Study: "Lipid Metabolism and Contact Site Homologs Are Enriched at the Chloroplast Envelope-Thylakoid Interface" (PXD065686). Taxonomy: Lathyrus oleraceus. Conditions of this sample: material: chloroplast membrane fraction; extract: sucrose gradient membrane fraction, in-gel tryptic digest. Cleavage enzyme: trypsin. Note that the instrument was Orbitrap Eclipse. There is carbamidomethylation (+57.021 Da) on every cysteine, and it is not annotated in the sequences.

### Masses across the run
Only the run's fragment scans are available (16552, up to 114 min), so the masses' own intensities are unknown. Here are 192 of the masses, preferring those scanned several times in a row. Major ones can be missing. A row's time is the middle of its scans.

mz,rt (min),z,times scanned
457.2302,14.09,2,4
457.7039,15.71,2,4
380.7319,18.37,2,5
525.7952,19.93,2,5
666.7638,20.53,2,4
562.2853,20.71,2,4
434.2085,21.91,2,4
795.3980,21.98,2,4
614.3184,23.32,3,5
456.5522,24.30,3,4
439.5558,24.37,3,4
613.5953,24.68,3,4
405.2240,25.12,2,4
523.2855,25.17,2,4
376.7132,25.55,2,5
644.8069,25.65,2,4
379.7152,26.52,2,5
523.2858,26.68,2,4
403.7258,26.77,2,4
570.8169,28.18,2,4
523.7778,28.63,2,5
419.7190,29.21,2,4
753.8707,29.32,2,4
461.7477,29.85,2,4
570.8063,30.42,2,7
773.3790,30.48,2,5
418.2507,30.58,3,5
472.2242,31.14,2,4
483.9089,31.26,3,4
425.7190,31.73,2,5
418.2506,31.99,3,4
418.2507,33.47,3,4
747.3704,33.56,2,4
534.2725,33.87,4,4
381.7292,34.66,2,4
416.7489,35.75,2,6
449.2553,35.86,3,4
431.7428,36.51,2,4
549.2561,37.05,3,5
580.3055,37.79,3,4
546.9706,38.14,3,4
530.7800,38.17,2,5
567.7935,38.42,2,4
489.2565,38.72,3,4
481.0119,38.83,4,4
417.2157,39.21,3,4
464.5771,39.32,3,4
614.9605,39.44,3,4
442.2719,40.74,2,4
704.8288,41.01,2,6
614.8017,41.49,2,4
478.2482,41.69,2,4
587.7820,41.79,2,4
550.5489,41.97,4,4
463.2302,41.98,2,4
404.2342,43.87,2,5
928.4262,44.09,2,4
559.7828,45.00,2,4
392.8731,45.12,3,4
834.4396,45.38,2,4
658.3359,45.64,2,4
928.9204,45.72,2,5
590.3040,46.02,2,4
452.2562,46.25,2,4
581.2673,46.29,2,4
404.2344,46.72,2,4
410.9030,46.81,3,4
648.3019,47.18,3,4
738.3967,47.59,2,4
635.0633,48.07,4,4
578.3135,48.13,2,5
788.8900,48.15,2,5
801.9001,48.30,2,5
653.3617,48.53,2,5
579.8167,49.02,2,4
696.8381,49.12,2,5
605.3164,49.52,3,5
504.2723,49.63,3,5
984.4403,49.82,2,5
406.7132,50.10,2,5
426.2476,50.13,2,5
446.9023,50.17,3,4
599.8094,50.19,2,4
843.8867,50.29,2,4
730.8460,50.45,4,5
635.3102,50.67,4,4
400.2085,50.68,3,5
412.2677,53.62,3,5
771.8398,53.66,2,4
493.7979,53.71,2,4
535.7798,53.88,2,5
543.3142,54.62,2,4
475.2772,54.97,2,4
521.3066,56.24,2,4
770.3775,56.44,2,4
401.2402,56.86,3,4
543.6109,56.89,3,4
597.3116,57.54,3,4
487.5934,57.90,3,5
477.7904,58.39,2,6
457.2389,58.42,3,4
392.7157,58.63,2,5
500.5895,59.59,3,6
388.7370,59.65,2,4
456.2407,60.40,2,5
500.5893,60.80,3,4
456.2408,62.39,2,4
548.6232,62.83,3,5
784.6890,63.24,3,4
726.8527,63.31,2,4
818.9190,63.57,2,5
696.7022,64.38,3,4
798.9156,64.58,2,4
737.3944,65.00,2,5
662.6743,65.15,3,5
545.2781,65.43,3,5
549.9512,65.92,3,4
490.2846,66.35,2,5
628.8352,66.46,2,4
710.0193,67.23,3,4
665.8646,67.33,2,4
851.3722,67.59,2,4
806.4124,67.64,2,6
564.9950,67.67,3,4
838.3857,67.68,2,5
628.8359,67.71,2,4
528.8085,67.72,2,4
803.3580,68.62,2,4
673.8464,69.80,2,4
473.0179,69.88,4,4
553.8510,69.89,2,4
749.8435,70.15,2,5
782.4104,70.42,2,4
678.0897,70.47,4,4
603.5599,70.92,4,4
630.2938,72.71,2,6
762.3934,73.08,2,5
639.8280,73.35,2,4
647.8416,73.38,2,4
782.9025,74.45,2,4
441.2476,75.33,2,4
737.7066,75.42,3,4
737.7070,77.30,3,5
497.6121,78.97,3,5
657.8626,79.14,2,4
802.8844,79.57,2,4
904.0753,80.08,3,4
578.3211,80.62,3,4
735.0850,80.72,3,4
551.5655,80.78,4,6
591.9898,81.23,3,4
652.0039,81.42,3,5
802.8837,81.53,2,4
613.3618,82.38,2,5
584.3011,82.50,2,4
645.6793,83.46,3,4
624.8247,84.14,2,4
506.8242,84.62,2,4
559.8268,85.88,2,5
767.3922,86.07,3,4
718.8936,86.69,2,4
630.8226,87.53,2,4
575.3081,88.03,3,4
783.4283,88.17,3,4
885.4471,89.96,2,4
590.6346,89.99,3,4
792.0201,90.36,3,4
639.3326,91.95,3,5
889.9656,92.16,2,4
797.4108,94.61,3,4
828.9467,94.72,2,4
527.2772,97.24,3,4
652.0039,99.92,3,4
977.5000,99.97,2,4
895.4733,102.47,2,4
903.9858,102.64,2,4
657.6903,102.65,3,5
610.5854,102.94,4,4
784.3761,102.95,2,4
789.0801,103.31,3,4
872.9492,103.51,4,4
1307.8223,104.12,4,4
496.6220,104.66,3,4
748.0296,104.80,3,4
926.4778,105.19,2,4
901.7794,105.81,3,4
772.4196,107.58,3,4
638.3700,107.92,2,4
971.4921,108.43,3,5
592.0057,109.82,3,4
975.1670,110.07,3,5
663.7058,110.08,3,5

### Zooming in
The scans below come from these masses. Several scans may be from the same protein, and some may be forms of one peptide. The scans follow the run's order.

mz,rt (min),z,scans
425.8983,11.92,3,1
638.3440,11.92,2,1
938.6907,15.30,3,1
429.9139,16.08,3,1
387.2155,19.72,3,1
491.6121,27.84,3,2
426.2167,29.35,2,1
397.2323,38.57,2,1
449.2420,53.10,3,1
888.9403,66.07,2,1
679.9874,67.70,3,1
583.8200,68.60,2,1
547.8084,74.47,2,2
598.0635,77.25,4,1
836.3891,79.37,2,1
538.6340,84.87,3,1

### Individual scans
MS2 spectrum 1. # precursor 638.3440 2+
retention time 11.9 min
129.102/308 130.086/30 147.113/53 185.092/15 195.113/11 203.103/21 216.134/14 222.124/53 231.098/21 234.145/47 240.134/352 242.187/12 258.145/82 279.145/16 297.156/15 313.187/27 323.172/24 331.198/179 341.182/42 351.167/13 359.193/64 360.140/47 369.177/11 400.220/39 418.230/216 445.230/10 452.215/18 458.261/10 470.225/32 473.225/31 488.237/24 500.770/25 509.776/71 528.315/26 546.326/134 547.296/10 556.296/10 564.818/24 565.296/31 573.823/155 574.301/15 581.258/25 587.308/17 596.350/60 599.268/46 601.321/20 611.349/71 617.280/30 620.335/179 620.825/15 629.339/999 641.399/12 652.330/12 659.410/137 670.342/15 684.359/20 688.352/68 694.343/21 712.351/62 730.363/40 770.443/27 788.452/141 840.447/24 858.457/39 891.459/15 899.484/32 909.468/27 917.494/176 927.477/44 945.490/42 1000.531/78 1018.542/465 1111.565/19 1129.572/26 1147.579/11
Suggested sequence: EKTEEIKSPSK (confidence 0.99)
Protein: DUF1279 domain-containing protein (KIW84_074367, A0A9D4VSM0)
Marked peaks: y(1)-H2O = 129.102, y(1)-NH3 = 130.086, y(1) = 147.113, internal SP = 185.092, internal TE-CO = 203.103, y(2)-H2O = 216.134, internal TE = 231.098, y(2) = 234.145, b(2)-H2O = 240.134, internal IK = 242.187, b(2) = 258.145, y(3)-H2O = 313.187, y(3) = 331.198, b(3)-H2O = 341.182, b(3) = 359.193, internal TEE = 360.140, y(4)-H2O = 400.220, y(4) = 418.230, internal EIKS = 458.261, b(4)-H2O = 470.225, internal TEEI = 473.225, b(4) = 488.237, y(9)-H2O++ = 500.770, y(9)++ = 509.776, y(5)-H2O = 528.315, y(5) = 546.326, y(10)-H2O++ = 564.818, b(10)++ = 565.296, y(10)++ = 573.823, b(5)-H2O = 599.268, b(5) = 617.280, parent-H2O++ = 629.339, y(6)-H2O = 641.399, y(6) = 659.410, b(6)-H2O = 712.351, b(6) = 730.363, y(7)-H2O = 770.443, y(7) = 788.452, b(7)-H2O = 840.447, b(7) = 858.457, y(8)-H2O = 899.484, y(8) = 917.494, b(8)-H2O = 927.477, b(8) = 945.490, y(9)-H2O = 1000.531, y(9) = 1018.542, b(10)-H2O = 1111.565, b(10) = 1129.572

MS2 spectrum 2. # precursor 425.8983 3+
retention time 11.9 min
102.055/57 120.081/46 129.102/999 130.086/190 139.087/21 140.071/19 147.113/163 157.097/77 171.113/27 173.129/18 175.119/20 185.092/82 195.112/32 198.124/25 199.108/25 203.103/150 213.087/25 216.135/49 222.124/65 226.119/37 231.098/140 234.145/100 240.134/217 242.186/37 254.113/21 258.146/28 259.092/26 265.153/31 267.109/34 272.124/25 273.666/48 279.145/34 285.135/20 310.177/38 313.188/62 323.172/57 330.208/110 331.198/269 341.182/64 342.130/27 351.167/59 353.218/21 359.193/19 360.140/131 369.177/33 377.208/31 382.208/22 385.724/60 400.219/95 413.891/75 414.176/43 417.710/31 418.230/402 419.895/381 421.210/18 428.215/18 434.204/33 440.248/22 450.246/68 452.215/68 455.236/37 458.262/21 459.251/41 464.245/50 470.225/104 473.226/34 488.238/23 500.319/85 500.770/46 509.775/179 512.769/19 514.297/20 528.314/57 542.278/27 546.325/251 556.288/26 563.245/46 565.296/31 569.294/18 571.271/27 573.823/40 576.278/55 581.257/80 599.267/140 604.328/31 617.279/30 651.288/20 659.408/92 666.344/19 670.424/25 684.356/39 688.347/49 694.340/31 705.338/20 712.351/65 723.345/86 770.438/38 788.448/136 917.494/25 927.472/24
Same neutral mass as scan 1, at another charge and at about the same time. The peaks in common include that scan's y(3), y(4), y(5), y(6), y(7), y(8), y(9)++ and y(10)++.
Suggested sequence: EKTEEIKSPSK (confidence 0.99)
Protein: DUF1279 domain-containing protein (KIW84_074367, A0A9D4VSM0)
Marked peaks: a(1) = 102.055, y(1)-H2O = 129.102, y(1)-NH3 = 130.086, y(1) = 147.113, y(3)-H2O++ = 157.097, internal SP = 185.092, internal TE-CO = 203.103, internal TE-H2O = 213.087, y(2)-H2O = 216.135, internal TE = 231.098, y(2) = 234.145, b(2)-H2O = 240.134, internal IK = 242.186, internal SPS-H2O = 254.113, b(2) = 258.146, internal EE = 259.092, y(5)-NH3++ = 265.153, internal SPS = 272.124, y(5)++ = 273.666, y(3)-H2O = 313.188, y(6)++ = 330.208, y(3) = 331.198, b(3)-H2O = 341.182, internal TEE-H2O = 342.130, b(3) = 359.193, internal TEE = 360.140, y(7)-H2O++ = 385.724, y(4)-H2O = 400.219, y(4) = 418.230, parent-H2O+++ = 419.895, y(8)-H2O++ = 450.246, internal EIKS = 458.262, y(8)++ = 459.251, b(8)-H2O++ = 464.245, b(4)-H2O = 470.225, internal TEEI = 473.226, b(4) = 488.238, y(9)-H2O++ = 500.770, y(9)++ = 509.775, b(9)-H2O++ = 512.769, y(5)-H2O = 528.314, y(5) = 546.325, b(10)-H2O++ = 556.288, b(10)++ = 565.296, y(10)++ = 573.823, b(5)-H2O = 599.267, b(5) = 617.279, y(6) = 659.408, b(6)-H2O = 712.351, y(7)-H2O = 770.438, y(7) = 788.448, y(8) = 917.494, b(8)-H2O = 927.472

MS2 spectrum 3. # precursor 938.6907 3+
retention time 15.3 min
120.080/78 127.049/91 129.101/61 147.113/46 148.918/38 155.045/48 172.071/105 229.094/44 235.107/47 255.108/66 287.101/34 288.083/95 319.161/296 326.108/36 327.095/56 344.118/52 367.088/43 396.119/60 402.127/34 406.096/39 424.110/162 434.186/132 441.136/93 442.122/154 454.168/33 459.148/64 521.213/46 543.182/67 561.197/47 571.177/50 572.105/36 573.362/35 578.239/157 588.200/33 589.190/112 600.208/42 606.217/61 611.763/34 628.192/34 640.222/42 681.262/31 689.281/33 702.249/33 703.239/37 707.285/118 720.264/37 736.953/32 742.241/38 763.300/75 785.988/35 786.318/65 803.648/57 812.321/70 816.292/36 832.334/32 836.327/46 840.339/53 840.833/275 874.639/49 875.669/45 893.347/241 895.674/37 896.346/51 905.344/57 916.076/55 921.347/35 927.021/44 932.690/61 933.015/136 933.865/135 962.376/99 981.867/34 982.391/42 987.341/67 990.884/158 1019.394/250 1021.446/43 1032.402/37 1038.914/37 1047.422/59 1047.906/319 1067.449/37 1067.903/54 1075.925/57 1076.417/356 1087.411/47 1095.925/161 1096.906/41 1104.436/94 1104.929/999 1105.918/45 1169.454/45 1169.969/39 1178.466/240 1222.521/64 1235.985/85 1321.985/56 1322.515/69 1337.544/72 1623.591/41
Suggested sequence: GNGDDFGGGGGGGEGGGGDDSNKGEEGSN[Deamidated]GDK (confidence 0.99)
Protein: Protein FATTY ACID EXPORT 2, chloroplastic (KIW84_040727, A0A9D5AQ56)
Marked peaks: Imm-F = 120.080, y(1)-H2O = 129.101, y(1) = 147.113, b(2)-NH3 = 155.045, b(2) = 172.071, b(3) = 229.094, internal NGD = 287.101, internal GDD = 288.083, y(3) = 319.161, b(4)-H2O = 326.108, b(4)-NH3 = 327.095, b(4) = 344.118, internal NGDD = 402.127, y(4) = 434.186, b(5)-H2O = 441.136, b(5)-NH3 = 442.122, b(5) = 459.148, y(5) = 521.213, y(6) = 578.239, b(6)-H2O = 588.200, b(6)-NH3 = 589.190, b(6) = 606.217, y(12)++ = 611.763, y(7)-H2O = 689.281, b(8)-H2O = 702.249, b(8)-NH3 = 703.239, y(7) = 707.285, b(8) = 720.264, y(17)++ = 812.321, b(10)-H2O = 816.292, y(8) = 836.327, y(18)++ = 840.833, y(9) = 893.347, y(19)-H2O++ = 896.346, y(19)++ = 905.344, parent-H2O+++ = 932.690, parent-NH3+++ = 933.015, y(20)++ = 933.865, y(21)++ = 962.376, y(22)-H2O++ = 981.867, b(13)-H2O = 987.341, y(22)++ = 990.884, y(23)++ = 1019.394, y(10) = 1021.446, y(24)-H2O++ = 1038.914, y(24)++ = 1047.906, y(25)-NH3++ = 1067.903, y(25)++ = 1076.417, y(26)-H2O++ = 1095.925, y(26)++ = 1104.929, y(27)-H2O++ = 1169.454, y(27)++ = 1178.466, y(12) = 1222.521, y(28)++ = 1235.985, y(30)++ = 1321.985, y(13) = 1337.544

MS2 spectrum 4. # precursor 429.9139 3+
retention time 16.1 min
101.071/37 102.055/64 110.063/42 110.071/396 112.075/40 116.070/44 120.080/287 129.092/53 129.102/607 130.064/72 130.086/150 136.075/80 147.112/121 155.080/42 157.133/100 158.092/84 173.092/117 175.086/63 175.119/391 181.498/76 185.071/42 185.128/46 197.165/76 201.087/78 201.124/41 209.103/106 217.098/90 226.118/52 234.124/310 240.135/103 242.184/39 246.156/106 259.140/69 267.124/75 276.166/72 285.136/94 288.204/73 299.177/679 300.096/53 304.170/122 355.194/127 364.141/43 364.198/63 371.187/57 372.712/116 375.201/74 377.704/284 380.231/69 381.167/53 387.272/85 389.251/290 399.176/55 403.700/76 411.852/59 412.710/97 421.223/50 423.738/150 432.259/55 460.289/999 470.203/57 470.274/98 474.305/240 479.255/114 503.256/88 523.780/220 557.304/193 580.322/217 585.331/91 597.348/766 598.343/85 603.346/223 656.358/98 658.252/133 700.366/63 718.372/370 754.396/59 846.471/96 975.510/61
Suggested sequence: KLAEKDESVLR (confidence 0.99)
Protein: NAD(P)-binding domain-containing protein (KIW84_045781, A0A9D5AXM8)
Marked peaks: Imm-E = 102.055, y(1)-NH3 = 158.092, y(1) = 175.119, b(2) = 242.184, y(2) = 288.204, y(3) = 387.272, y(7)++ = 423.738, y(4) = 474.305, y(8)-H2O++ = 479.255, y(9)++ = 523.780, b(10)++ = 557.304, y(10)++ = 580.322, y(5)-H2O = 585.331, y(5) = 603.346, y(6)-H2O = 700.366, y(6) = 718.372, y(7) = 846.471, y(8) = 975.510

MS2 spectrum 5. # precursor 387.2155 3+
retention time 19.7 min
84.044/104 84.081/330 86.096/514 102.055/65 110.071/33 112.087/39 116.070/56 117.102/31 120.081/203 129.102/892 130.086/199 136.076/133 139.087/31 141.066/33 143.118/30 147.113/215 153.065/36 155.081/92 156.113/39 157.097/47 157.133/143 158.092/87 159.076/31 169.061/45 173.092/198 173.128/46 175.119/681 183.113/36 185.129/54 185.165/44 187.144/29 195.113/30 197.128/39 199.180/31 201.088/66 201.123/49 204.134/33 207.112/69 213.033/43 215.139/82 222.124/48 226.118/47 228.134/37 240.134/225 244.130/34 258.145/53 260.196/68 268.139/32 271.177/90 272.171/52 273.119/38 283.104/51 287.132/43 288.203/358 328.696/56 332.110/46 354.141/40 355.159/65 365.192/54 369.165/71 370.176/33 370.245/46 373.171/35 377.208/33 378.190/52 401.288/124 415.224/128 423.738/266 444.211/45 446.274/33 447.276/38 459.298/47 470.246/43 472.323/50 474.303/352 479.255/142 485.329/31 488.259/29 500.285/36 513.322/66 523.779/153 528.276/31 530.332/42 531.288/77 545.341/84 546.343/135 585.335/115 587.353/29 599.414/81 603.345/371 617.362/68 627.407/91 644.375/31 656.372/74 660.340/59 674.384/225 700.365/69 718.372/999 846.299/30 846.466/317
Against scan 4, the neutral mass is about 128.10 Da lighter. Shared peaks include that scan's y(1), y(2), y(4), y(5), y(6), y(7), y(7)++ and y(9)++.
Suggested sequence: LAEKDESVLR (confidence 0.99)
Protein: NAD(P)-binding domain-containing protein (KIW84_045781, A0A9D5AXM8)
Marked peaks: Imm-E-H2O = 84.044, Imm-K-NH3 = 84.081, Imm-L/I = 86.096, Imm-E = 102.055, Imm-R-NH3 = 112.087, a(2) = 157.133, y(1)-NH3 = 158.092, internal AE-CO = 173.092, y(1) = 175.119, b(2) = 185.129, internal AE = 201.088, internal EK-H2O = 240.134, internal KD = 244.130, internal EK = 258.145, y(2)-NH3 = 271.177, y(2) = 288.203, internal DES = 332.110, internal EKD-H2O = 355.159, y(3)-NH3 = 370.245, internal EKD = 373.171, y(7)-NH3++ = 415.224, y(7)++ = 423.738, internal AEKD = 444.211, y(4) = 474.303, y(8)-H2O++ = 479.255, y(8)++ = 488.259, y(9)++ = 523.779, y(5)-H2O = 585.335, y(5) = 603.345, y(6)-H2O = 700.365, y(6) = 718.372, y(7) = 846.466

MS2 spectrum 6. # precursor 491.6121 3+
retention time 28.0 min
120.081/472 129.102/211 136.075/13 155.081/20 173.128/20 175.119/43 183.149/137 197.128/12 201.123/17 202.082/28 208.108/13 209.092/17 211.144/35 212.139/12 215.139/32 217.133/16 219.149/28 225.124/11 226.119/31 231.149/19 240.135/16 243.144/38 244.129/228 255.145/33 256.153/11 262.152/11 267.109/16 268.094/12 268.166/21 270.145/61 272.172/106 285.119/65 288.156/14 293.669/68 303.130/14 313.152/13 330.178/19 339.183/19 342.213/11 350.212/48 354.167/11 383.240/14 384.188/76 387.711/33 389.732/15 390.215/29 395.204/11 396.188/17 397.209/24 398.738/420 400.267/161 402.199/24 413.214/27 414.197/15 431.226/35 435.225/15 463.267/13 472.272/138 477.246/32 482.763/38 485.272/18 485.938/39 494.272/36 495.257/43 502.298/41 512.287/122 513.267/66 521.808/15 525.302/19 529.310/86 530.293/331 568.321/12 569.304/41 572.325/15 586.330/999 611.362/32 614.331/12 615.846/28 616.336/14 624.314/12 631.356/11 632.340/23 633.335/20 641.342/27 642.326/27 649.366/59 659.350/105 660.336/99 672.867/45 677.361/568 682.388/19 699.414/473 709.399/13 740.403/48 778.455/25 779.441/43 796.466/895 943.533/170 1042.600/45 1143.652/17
Suggested sequence: KNSTVFPLGEKPR (confidence 0.99)
Protein: Uncharacterized protein (KIW84_055685, A0A9D4WZ95)
Marked peaks: Imm-F = 120.081, internal TV-CO = 173.128, y(1) = 175.119, internal PL-CO = 183.149, internal TV = 201.123, internal NS = 202.082, internal PL = 211.144, b(2)-NH3 = 226.119, b(2) = 243.144, y(2)-NH3 = 255.145, y(4)-H2O++ = 256.153, internal PLG = 268.166, internal STV-H2O = 270.145, y(2) = 272.172, internal NST-H2O = 285.119, internal STV = 288.156, y(5)++ = 293.669, internal NST = 303.130, b(3)-NH3 = 313.152, b(3) = 330.178, b(6)++ = 339.183, y(6)++ = 350.212, y(3)-NH3 = 383.240, b(7)++ = 387.711, y(7)-H2O++ = 389.732, internal PLGE = 397.209, y(7)++ = 398.738, y(3) = 400.267, internal NSTV = 402.199, b(4)-H2O = 413.214, b(4)-NH3 = 414.197, b(4) = 431.226, internal STVF = 435.225, y(8)-H2O++ = 463.267, y(8)++ = 472.272, parent-NH3+++ = 485.938, a(5) = 502.298, b(5)-H2O = 512.287, b(5)-NH3 = 513.267, y(9)++ = 521.808, internal PLGEK = 525.302, y(4) = 529.310, b(5) = 530.293, y(5)-H2O = 568.321, y(5)-NH3 = 569.304, y(10)++ = 572.325, y(5) = 586.330, y(11)++ = 615.846, b(12)-NH3++ = 641.342, a(6) = 649.366, b(6)-H2O = 659.350, b(6)-NH3 = 660.336, y(12)++ = 672.867, b(6) = 677.361, y(6)-NH3 = 682.388, y(6) = 699.414, y(7)-H2O = 778.455, y(7)-NH3 = 779.441, y(7) = 796.466, y(8) = 943.533, y(9) = 1042.600, y(10) = 1143.652

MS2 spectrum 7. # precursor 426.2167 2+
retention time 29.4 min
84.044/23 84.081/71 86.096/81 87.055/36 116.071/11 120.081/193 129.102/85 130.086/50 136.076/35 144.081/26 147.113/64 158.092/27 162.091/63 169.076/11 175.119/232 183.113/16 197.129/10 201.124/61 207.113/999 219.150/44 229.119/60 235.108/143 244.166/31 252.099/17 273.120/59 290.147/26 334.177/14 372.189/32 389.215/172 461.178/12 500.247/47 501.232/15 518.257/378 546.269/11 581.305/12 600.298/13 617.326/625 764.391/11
Suggested sequence: SFVEVDR (confidence 0.99)
Protein: ATP synthase gamma chain, chloroplastic (KIW84_054941, A0A9D5AJ54)
Marked peaks: Imm-E-H2O = 84.044, Imm-F = 120.081, y(1)-NH3 = 158.092, y(1) = 175.119, internal VE-CO = 201.124, a(2) = 207.113, internal VE = 229.119, b(2) = 235.108, y(2)-NH3 = 273.120, y(2) = 290.147, b(3) = 334.177, y(3)-NH3 = 372.189, y(3) = 389.215, y(4)-H2O = 500.247, y(4)-NH3 = 501.232, y(4) = 518.257, y(5)-NH3 = 600.298, y(5) = 617.326, y(6) = 764.391

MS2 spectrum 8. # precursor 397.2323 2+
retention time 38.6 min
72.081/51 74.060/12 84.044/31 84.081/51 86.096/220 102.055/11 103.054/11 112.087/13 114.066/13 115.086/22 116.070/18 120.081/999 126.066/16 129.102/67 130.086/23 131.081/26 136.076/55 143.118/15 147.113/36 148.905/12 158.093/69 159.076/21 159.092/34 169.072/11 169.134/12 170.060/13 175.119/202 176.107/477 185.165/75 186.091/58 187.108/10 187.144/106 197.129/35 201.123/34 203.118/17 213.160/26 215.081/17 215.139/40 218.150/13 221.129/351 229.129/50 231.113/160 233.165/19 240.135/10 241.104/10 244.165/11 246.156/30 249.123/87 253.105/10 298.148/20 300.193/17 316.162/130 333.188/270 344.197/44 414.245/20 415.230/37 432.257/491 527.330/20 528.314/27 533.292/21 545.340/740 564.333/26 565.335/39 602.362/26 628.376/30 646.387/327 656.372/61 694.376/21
Suggested sequence: FTLVSAR (confidence 0.99)
Protein: Plastid-lipid-associated protein 10 (KIW84_076863, A0A9D4VXM3)
Marked peaks: Imm-V = 72.081, Imm-T = 74.060, Imm-L/I = 86.096, Imm-R-NH3 = 112.087, Imm-F = 120.081, internal SA-CO = 131.081, y(1)-NH3 = 158.093, internal SA = 159.076, y(1) = 175.119, internal LV-CO = 185.165, internal VS = 187.108, internal TL-CO = 187.144, internal TL-H2O = 197.129, internal LV = 213.160, internal TL = 215.139, a(2) = 221.129, y(2)-NH3 = 229.129, b(2)-H2O = 231.113, y(2) = 246.156, b(2) = 249.123, internal LVS = 300.193, y(3)-NH3 = 316.162, y(3) = 333.188, b(3)-H2O = 344.197, y(4)-H2O = 414.245, y(4)-NH3 = 415.230, y(4) = 432.257, y(5)-H2O = 527.330, y(5)-NH3 = 528.314, y(5) = 545.340, y(6)-H2O = 628.376, y(6) = 646.387

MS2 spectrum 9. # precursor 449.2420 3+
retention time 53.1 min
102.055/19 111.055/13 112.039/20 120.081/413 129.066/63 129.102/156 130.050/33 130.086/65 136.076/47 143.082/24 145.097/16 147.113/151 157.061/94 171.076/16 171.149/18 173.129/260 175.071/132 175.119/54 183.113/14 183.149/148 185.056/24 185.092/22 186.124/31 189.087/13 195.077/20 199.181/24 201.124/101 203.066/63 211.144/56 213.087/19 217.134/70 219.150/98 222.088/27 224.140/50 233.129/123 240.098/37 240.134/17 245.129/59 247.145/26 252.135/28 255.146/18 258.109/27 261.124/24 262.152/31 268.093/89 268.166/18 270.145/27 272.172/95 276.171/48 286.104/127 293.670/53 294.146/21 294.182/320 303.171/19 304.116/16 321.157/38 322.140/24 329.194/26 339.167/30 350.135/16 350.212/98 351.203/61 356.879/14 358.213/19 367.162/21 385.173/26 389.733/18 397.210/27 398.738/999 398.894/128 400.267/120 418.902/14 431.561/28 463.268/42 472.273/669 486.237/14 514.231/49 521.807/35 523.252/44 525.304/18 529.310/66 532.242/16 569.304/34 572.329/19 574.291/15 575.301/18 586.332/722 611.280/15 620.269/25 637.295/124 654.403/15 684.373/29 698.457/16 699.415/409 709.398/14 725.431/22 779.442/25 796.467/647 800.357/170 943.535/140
Compared with scan 6, the neutral mass is about 127.11 Da lighter. The peaks in common include scan 6's y(6), y(6)++, y(7), y(7)++, y(8), y(8)++, y(9)++ and y(10)++. Moved by the same mass: scan 6's b(3) to 203.066 (b(2) here), b(4) to 304.116 (b(3) here).
Suggested sequence: N[Deamidated]STVFPLGEKPR (confidence 0.98)
Protein: Uncharacterized protein (KIW84_055685, A0A9D4WZ95)
Marked peaks: Imm-E = 102.055, Imm-F = 120.081, internal ST-H2O = 171.076, internal TV-CO = 173.129, a(2) = 175.071, y(1) = 175.119, internal TV-H2O = 183.113, internal PL-CO = 183.149, b(2)-H2O = 185.056, internal ST = 189.087, internal TV = 201.124, b(2) = 203.066, internal PL = 211.144, internal FP-CO = 217.134, internal VF-CO = 219.150, internal FP = 245.129, internal VF = 247.145, y(2)-NH3 = 255.146, internal PLG = 268.166, y(2) = 272.172, b(3)-H2O = 286.104, y(5)++ = 293.670, b(3) = 304.116, y(6)++ = 350.212, internal FPL = 358.213, b(4)-H2O = 385.173, y(7)-H2O++ = 389.733, internal PLGE = 397.210, y(7)++ = 398.738, y(3) = 400.267, y(8)-H2O++ = 463.268, y(8)++ = 472.273, y(9)++ = 521.807, internal PLGEK = 525.304, y(4) = 529.310, b(5)-H2O = 532.242, y(5)-NH3 = 569.304, y(10)++ = 572.329, y(5) = 586.332, y(6) = 699.415, y(7)-NH3 = 779.442, y(7) = 796.467, y(8) = 943.535

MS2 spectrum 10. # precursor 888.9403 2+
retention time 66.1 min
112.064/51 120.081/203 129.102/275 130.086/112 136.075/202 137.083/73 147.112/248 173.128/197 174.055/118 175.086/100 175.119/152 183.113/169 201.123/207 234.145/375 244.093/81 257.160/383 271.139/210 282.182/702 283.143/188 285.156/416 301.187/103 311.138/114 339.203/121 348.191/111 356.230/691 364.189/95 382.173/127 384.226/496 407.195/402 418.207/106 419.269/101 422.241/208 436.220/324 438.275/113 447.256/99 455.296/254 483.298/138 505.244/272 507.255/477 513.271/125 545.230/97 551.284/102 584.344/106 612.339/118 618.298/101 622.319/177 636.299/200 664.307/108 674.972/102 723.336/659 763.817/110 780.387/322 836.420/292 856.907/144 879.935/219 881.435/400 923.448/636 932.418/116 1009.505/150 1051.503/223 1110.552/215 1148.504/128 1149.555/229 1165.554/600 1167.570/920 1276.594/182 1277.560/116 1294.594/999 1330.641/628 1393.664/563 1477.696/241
Suggested sequence: VTVFYGTQTGTAEGFAK (confidence 0.99)
Protein: NADPH--cytochrome P450 reductase (KIW84_051601, A0A9D4WPI3)
Marked peaks: Imm-F = 120.081, y(1)-H2O = 129.102, y(1)-NH3 = 130.086, Imm-Y = 136.075, y(1) = 147.112, a(2) = 173.128, b(2)-H2O = 183.113, b(2) = 201.123, b(3)-H2O = 282.182, y(3)-NH3 = 348.191, a(4) = 419.269, y(4) = 422.241, b(4) = 447.256, y(10)++ = 505.244, y(5) = 551.284, y(6) = 622.319, y(8) = 780.387, parent-H2O++ = 879.935, y(9) = 881.435, y(10) = 1009.505, y(11) = 1110.552, y(12)-H2O = 1149.555, y(12) = 1167.570, y(13) = 1330.641, y(14) = 1477.696

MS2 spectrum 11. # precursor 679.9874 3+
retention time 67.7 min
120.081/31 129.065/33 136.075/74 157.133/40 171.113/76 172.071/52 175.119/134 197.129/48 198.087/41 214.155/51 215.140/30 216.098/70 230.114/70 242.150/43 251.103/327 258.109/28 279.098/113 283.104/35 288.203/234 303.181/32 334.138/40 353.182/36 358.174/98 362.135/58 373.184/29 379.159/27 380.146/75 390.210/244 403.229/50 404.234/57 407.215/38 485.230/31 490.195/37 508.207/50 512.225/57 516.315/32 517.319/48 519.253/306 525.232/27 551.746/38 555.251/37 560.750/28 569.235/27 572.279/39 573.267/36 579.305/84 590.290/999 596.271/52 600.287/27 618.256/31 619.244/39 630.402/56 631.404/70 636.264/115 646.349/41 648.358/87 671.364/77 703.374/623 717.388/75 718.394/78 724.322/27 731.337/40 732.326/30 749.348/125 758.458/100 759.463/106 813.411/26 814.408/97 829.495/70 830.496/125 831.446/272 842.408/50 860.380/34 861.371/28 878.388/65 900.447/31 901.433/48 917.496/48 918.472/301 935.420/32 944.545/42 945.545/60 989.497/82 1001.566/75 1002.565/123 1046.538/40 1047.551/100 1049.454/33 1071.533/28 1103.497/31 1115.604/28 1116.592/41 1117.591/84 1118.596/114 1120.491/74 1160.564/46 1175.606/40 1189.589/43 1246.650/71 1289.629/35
Suggested sequence: DYTQQLEGNASQIAESQR (confidence 0.99)
Protein: Uncharacterized protein (KIW84_010008, A0A9D4YK10)
Marked peaks: Imm-Y = 136.075, internal GN = 172.071, y(1) = 175.119, internal SQ-H2O = 198.087, internal QL-CO = 214.155, internal SQ = 216.098, internal TQ = 230.114, internal QL = 242.150, a(2) = 251.103, b(2) = 279.098, y(2) = 303.181, internal TQQ = 358.174, b(3)-H2O = 362.135, y(3)-NH3 = 373.184, b(3) = 380.146, y(3) = 390.210, y(7)-H2O++ = 407.215, b(4)-H2O = 490.195, b(4) = 508.207, y(4) = 519.253, y(5)-H2O = 572.279, y(5)-NH3 = 573.267, y(5) = 590.290, b(5)-H2O = 618.256, b(5)-NH3 = 619.244, b(5) = 636.264, y(6) = 703.374, b(6)-H2O = 731.337, b(6)-NH3 = 732.326, b(6) = 749.348, y(7)-H2O = 813.411, y(7)-NH3 = 814.408, b(7)-H2O = 860.380, b(7)-NH3 = 861.371, b(7) = 878.388, y(8)-H2O = 900.447, y(8)-NH3 = 901.433, y(8) = 918.472, b(8) = 935.420, y(9) = 989.497, b(9) = 1049.454, b(10) = 1120.491, y(11) = 1160.564

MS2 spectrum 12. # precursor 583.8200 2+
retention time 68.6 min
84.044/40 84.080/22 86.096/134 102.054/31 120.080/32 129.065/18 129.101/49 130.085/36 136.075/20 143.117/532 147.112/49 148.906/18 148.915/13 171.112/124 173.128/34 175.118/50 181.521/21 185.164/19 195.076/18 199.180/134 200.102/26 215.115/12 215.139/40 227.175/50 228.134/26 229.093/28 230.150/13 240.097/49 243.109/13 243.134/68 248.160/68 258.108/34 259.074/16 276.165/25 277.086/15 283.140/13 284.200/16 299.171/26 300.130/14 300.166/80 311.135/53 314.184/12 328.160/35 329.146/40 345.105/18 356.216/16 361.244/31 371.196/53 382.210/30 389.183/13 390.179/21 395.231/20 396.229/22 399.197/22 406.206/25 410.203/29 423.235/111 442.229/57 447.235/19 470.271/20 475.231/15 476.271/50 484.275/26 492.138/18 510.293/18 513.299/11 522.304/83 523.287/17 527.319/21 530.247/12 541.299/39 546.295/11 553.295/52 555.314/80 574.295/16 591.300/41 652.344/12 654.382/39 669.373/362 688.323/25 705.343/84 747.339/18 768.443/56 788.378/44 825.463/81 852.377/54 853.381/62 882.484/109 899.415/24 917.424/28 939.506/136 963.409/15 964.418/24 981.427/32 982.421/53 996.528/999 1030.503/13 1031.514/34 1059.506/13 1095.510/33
Suggested sequence: AVGGGGVFVFTR (confidence 0.99)
Protein: Plastid-lipid-associated protein 10 (KIW84_076863, A0A9D4VXM3)
Marked peaks: Imm-F = 120.080, a(2) = 143.117, b(2) = 171.112, y(1) = 175.118, b(3) = 228.134, internal GGGG = 229.093, y(2) = 276.165, b(6) = 399.197, y(3)-NH3 = 406.206, y(3) = 423.235, y(4) = 522.304, y(5)-NH3 = 652.344, y(5) = 669.373, y(6) = 768.443, y(7) = 825.463, y(8) = 882.484, y(9) = 939.506, y(10) = 996.528
Further peaks fit a co-eluting peptide: ILEQAVLEM[Oxidation]NDDLTK (3+), giving y(1) = 147.112, b(2) = 227.175, y(2) = 248.160, b(3) = 356.216, y(3) = 361.244, y(4) = 476.271, b(4) = 484.275, b(5) = 555.314, y(5) = 591.300, b(6) = 654.382, y(6) = 705.343, y(7) = 852.377, y(8) = 981.427

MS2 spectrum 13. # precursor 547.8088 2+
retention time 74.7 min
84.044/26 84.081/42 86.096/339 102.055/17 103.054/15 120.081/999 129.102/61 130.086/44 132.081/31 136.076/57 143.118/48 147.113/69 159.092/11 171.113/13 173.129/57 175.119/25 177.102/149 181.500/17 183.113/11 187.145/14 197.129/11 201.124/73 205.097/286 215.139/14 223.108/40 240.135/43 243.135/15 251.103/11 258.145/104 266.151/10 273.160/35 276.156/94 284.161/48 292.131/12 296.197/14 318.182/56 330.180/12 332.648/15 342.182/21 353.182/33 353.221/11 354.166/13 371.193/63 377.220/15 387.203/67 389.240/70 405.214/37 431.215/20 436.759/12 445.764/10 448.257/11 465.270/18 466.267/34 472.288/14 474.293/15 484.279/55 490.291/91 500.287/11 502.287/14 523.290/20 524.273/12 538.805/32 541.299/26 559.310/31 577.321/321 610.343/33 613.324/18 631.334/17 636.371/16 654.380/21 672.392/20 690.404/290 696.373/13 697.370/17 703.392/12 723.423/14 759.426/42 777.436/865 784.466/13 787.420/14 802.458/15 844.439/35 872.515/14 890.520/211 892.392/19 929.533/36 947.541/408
Suggested sequence: FGLSLSTIEK (confidence 0.99)
Protein: Uncharacterized protein (KIW84_055685, A0A9D4WZ95)
Marked peaks: Imm-E-H2O = 84.044, Imm-K-NH3 = 84.081, Imm-L/I = 86.096, Imm-E = 102.055, Imm-F = 120.081, y(1)-H2O = 129.102, y(1)-NH3 = 130.086, internal GL-CO = 143.118, y(1) = 147.113, internal GL = 171.113, internal LS-CO = 173.129, a(2) = 177.102, internal LS-H2O = 183.113, internal TI-CO = 187.145, internal TI-H2O = 197.129, internal LS = 201.124, b(2) = 205.097, internal TI = 215.139, internal IE = 243.135, y(2)-H2O = 258.145, y(2) = 276.156, b(3) = 318.182, a(4) = 377.220, b(4)-H2O = 387.203, y(3) = 389.240, b(4) = 405.214, internal STIE = 431.215, y(8)-H2O++ = 436.759, y(8)++ = 445.764, y(9)-H2O++ = 465.270, y(4) = 490.291, b(5)-H2O = 500.287, parent-H2O++ = 538.805, y(5)-H2O = 559.310, y(5) = 577.321, y(6)-H2O = 672.392, y(6) = 690.404, y(7)-H2O = 759.426, y(7) = 777.436, y(8)-H2O = 872.515, y(8) = 890.520, y(9)-H2O = 929.533, y(9) = 947.541

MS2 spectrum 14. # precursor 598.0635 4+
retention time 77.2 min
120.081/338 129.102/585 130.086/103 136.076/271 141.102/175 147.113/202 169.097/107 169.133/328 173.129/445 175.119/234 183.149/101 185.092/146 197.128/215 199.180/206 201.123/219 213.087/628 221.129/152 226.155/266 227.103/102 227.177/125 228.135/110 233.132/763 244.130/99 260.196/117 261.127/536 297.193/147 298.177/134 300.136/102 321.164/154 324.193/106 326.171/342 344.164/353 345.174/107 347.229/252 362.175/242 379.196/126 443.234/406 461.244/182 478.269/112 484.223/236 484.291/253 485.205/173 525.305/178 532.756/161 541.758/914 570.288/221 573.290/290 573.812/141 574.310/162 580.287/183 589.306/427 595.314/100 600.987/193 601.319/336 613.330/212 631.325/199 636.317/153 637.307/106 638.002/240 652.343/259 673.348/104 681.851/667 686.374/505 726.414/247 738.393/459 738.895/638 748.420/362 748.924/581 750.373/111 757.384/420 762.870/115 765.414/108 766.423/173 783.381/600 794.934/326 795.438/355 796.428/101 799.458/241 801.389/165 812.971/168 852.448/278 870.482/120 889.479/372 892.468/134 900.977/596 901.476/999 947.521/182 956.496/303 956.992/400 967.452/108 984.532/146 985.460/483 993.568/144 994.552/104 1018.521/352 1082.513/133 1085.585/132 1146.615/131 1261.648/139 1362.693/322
Suggested sequence: M[Oxidation]LTVQPDLITDKEYLEHSIK (confidence 0.99)
Protein: Fructokinase-like 2 (KIW84_023860, A0A9D4YIK8)
Marked peaks: y(1)-H2O = 129.102, y(1)-NH3 = 130.086, Imm-Y = 136.076, y(1) = 147.113, internal TV-CO = 173.129, internal PD-CO = 185.092, b(2)-CH4SO = 197.128, internal LI-CO = 199.180, internal TV = 201.123, internal PD = 213.087, internal LI = 227.177, internal VQ = 228.135, a(2) = 233.132, internal DK = 244.130, y(2) = 260.196, b(2) = 261.127, b(3)-CH4SO = 298.177, internal PDL = 326.171, b(3)-H2O = 344.164, y(3) = 347.229, b(3) = 362.175, b(4)-H2O = 443.234, b(4) = 461.244, y(4) = 484.291, b(5)-CH4SO = 525.305, y(9)++ = 573.812, y(9)++ M+1 = 574.310, b(5) = 589.306, y(5)-H2O = 595.314, y(15)+++ = 600.987, y(15)+++ M+1 = 601.319, y(5) = 613.330, y(10)++ = 631.325, y(11)++ = 681.851, y(6) = 726.414, y(12)++ = 738.393, y(12)++ M+1 = 738.895, b(7)-H2O = 783.381, y(13)++ = 794.934, y(13)++ M+1 = 795.438, b(7) = 801.389, y(14)++ = 852.448, y(7) = 889.479, y(15)-NH3++ = 892.468, y(15)++ = 900.977, y(15)++ M+1 = 901.476, y(16)-NH3++ = 956.496, y(16)-NH3++ M+1 = 956.992, y(8) = 1018.521, y(9) = 1146.615, y(10) = 1261.648, y(11) = 1362.693

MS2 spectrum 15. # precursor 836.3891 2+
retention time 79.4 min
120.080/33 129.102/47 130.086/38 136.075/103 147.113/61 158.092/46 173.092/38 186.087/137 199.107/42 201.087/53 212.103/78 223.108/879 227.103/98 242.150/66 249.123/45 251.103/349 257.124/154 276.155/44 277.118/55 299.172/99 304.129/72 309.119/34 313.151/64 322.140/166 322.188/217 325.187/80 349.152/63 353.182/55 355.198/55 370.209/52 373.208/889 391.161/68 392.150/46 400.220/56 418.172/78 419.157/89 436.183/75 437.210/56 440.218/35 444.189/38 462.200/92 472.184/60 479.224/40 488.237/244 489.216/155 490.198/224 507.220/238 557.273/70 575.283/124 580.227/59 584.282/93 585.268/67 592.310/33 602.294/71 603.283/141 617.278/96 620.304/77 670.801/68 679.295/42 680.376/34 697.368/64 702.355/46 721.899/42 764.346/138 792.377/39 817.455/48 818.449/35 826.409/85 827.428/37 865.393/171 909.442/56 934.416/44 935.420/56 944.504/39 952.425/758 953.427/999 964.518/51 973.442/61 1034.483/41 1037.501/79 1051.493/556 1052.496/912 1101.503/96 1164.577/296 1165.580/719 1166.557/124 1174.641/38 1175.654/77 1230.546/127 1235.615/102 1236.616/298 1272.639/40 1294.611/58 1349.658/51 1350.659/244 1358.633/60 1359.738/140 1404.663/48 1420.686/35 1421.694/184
Suggested sequence: no peptide assigned
Some peaks fit a peptide that may have been co-isolated: SYANALVSTFEDPEK (2+), giving y(1) = 147.113, b(2) = 251.103, y(2) = 276.155, b(3) = 322.140, y(3) = 373.208, b(4) = 436.183, y(4) = 488.237, b(5) = 507.220, y(5) = 617.278, b(6) = 620.304, y(6) = 764.346, y(7) = 865.393, y(8) = 952.425, y(9) = 1051.493, y(10) = 1164.577, y(11) = 1235.615, y(12) = 1349.658, y(13) = 1420.686

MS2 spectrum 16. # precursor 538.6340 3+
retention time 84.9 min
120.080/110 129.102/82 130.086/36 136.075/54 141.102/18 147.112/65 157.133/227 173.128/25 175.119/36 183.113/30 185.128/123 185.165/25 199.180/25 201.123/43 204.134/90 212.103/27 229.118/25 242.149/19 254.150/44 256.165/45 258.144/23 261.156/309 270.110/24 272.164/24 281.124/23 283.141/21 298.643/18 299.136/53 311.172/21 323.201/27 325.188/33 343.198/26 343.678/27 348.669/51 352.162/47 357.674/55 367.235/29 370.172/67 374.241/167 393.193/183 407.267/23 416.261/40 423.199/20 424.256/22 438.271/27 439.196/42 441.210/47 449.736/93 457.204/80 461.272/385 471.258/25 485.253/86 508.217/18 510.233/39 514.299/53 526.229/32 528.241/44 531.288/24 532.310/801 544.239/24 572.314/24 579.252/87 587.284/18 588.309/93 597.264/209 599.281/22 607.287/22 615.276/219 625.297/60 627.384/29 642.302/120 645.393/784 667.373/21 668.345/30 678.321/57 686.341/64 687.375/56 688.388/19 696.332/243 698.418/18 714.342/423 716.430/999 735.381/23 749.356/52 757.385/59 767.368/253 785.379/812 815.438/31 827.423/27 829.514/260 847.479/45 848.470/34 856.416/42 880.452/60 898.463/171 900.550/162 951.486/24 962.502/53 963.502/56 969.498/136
Suggested sequence: APGGSASSVAIALASLGGK (confidence 0.98)
Protein: Fructokinase-like 2 (KIW84_023860, A0A9D4YIK8)
Marked peaks: y(1)-H2O = 129.102, y(1)-NH3 = 130.086, a(2) = 141.102, y(1) = 147.112, internal AI-CO = 157.133, internal SL-CO = 173.128, internal SL-H2O = 183.113, internal AI = 185.128, internal SL = 201.123, y(2) = 204.134, internal PGG = 212.103, internal AIA = 256.165, y(6)-NH3++ = 258.144, y(3) = 261.156, b(4) = 283.141, internal PGGS = 299.136, y(7)++ = 323.201, internal ALAS = 343.198, b(5)-H2O = 352.162, b(5) = 370.172, y(4) = 374.241, b(6)-H2O = 423.199, b(6) = 441.210, internal PGGSAS = 457.204, y(5) = 461.272, b(7)-H2O = 510.233, y(6)-H2O = 514.299, b(7) = 528.241, y(6) = 532.310, b(8)-H2O = 597.264, b(8) = 615.276, y(7)-H2O = 627.384, y(7) = 645.393, b(9)-H2O = 696.332, y(8)-H2O = 698.418, b(9) = 714.342, y(8) = 716.430, a(10) = 757.385, b(10)-H2O = 767.368, b(10) = 785.379, y(9) = 829.514, b(11)-H2O = 880.452, b(11) = 898.463, y(10) = 900.550, b(12)-H2O = 951.486, b(12) = 969.498

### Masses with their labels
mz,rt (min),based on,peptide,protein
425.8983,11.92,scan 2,EKTEEIKSPSK,DUF1279 domain-containing protein (A0A9D4VSM0)
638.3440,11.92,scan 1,EKTEEIKSPSK,DUF1279 domain-containing protein (A0A9D4VSM0)
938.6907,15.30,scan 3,GNGDDFGGGGGGGEGGGGDDSNKGEEGSN[Deamidated]GDK,"Protein FATTY ACID EXPORT 2, chloroplastic (A0A9D5AQ56)"
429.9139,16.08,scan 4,KLAEKDESVLR,NAD(P)-binding domain-containing protein (A0A9D5AXM8)
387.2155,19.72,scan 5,LAEKDESVLR,NAD(P)-binding domain-containing protein (A0A9D5AXM8)
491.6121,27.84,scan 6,KNSTVFPLGEKPR,Uncharacterized protein (A0A9D4WZ95)
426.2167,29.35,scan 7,SFVEVDR,"ATP synthase gamma chain, chloroplastic (A0A9D5AJ54)"
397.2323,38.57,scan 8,FTLVSAR,Plastid-lipid-associated protein 10 (A0A9D4VXM3)
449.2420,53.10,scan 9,N[Deamidated]STVFPLGEKPR,Uncharacterized protein (A0A9D4WZ95)
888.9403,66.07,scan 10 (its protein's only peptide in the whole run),VTVFYGTQTGTAEGFAK,NADPH--cytochrome P450 reductase (A0A9D4WPI3) (rests on one peptide)
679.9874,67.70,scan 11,DYTQQLEGNASQIAESQR,Uncharacterized protein (A0A9D4YK10)
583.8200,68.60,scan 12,AVGGGGVFVFTR,Plastid-lipid-associated protein 10 (A0A9D4VXM3)
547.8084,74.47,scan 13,FGLSLSTIEK,Uncharacterized protein (A0A9D4WZ95)
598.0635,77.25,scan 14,M[Oxidation]LTVQPDLITDKEYLEHSIK,Fructokinase-like 2 (A0A9D4YIK8)
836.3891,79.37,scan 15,not assigned,-
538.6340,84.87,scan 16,APGGSASSVAIALASLGGK,Fructokinase-like 2 (A0A9D4YIK8)

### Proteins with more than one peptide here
- Scans 4 and 5: 2 peptides of NAD(P)-binding domain-containing protein (KIW84_045781, A0A9D5AXM8). These scans cover residues 212-222 of its 305 residues.
- Scans 6, 9 and 13: 3 peptides of Uncharacterized protein (KIW84_055685, A0A9D4WZ95). These scans cover residues 56-68 and 104-113 of its 195 residues.
- Scans 8 and 12: 2 peptides of Plastid-lipid-associated protein 10 (KIW84_076863, A0A9D4VXM3). These scans cover residues 175-181 and 258-269 of its 274 residues.
- Scans 14 and 16: 2 peptides of Fructokinase-like 2 (KIW84_023860, A0A9D4YIK8). These scans cover residues 259-277 and 514-533 of its 590 residues.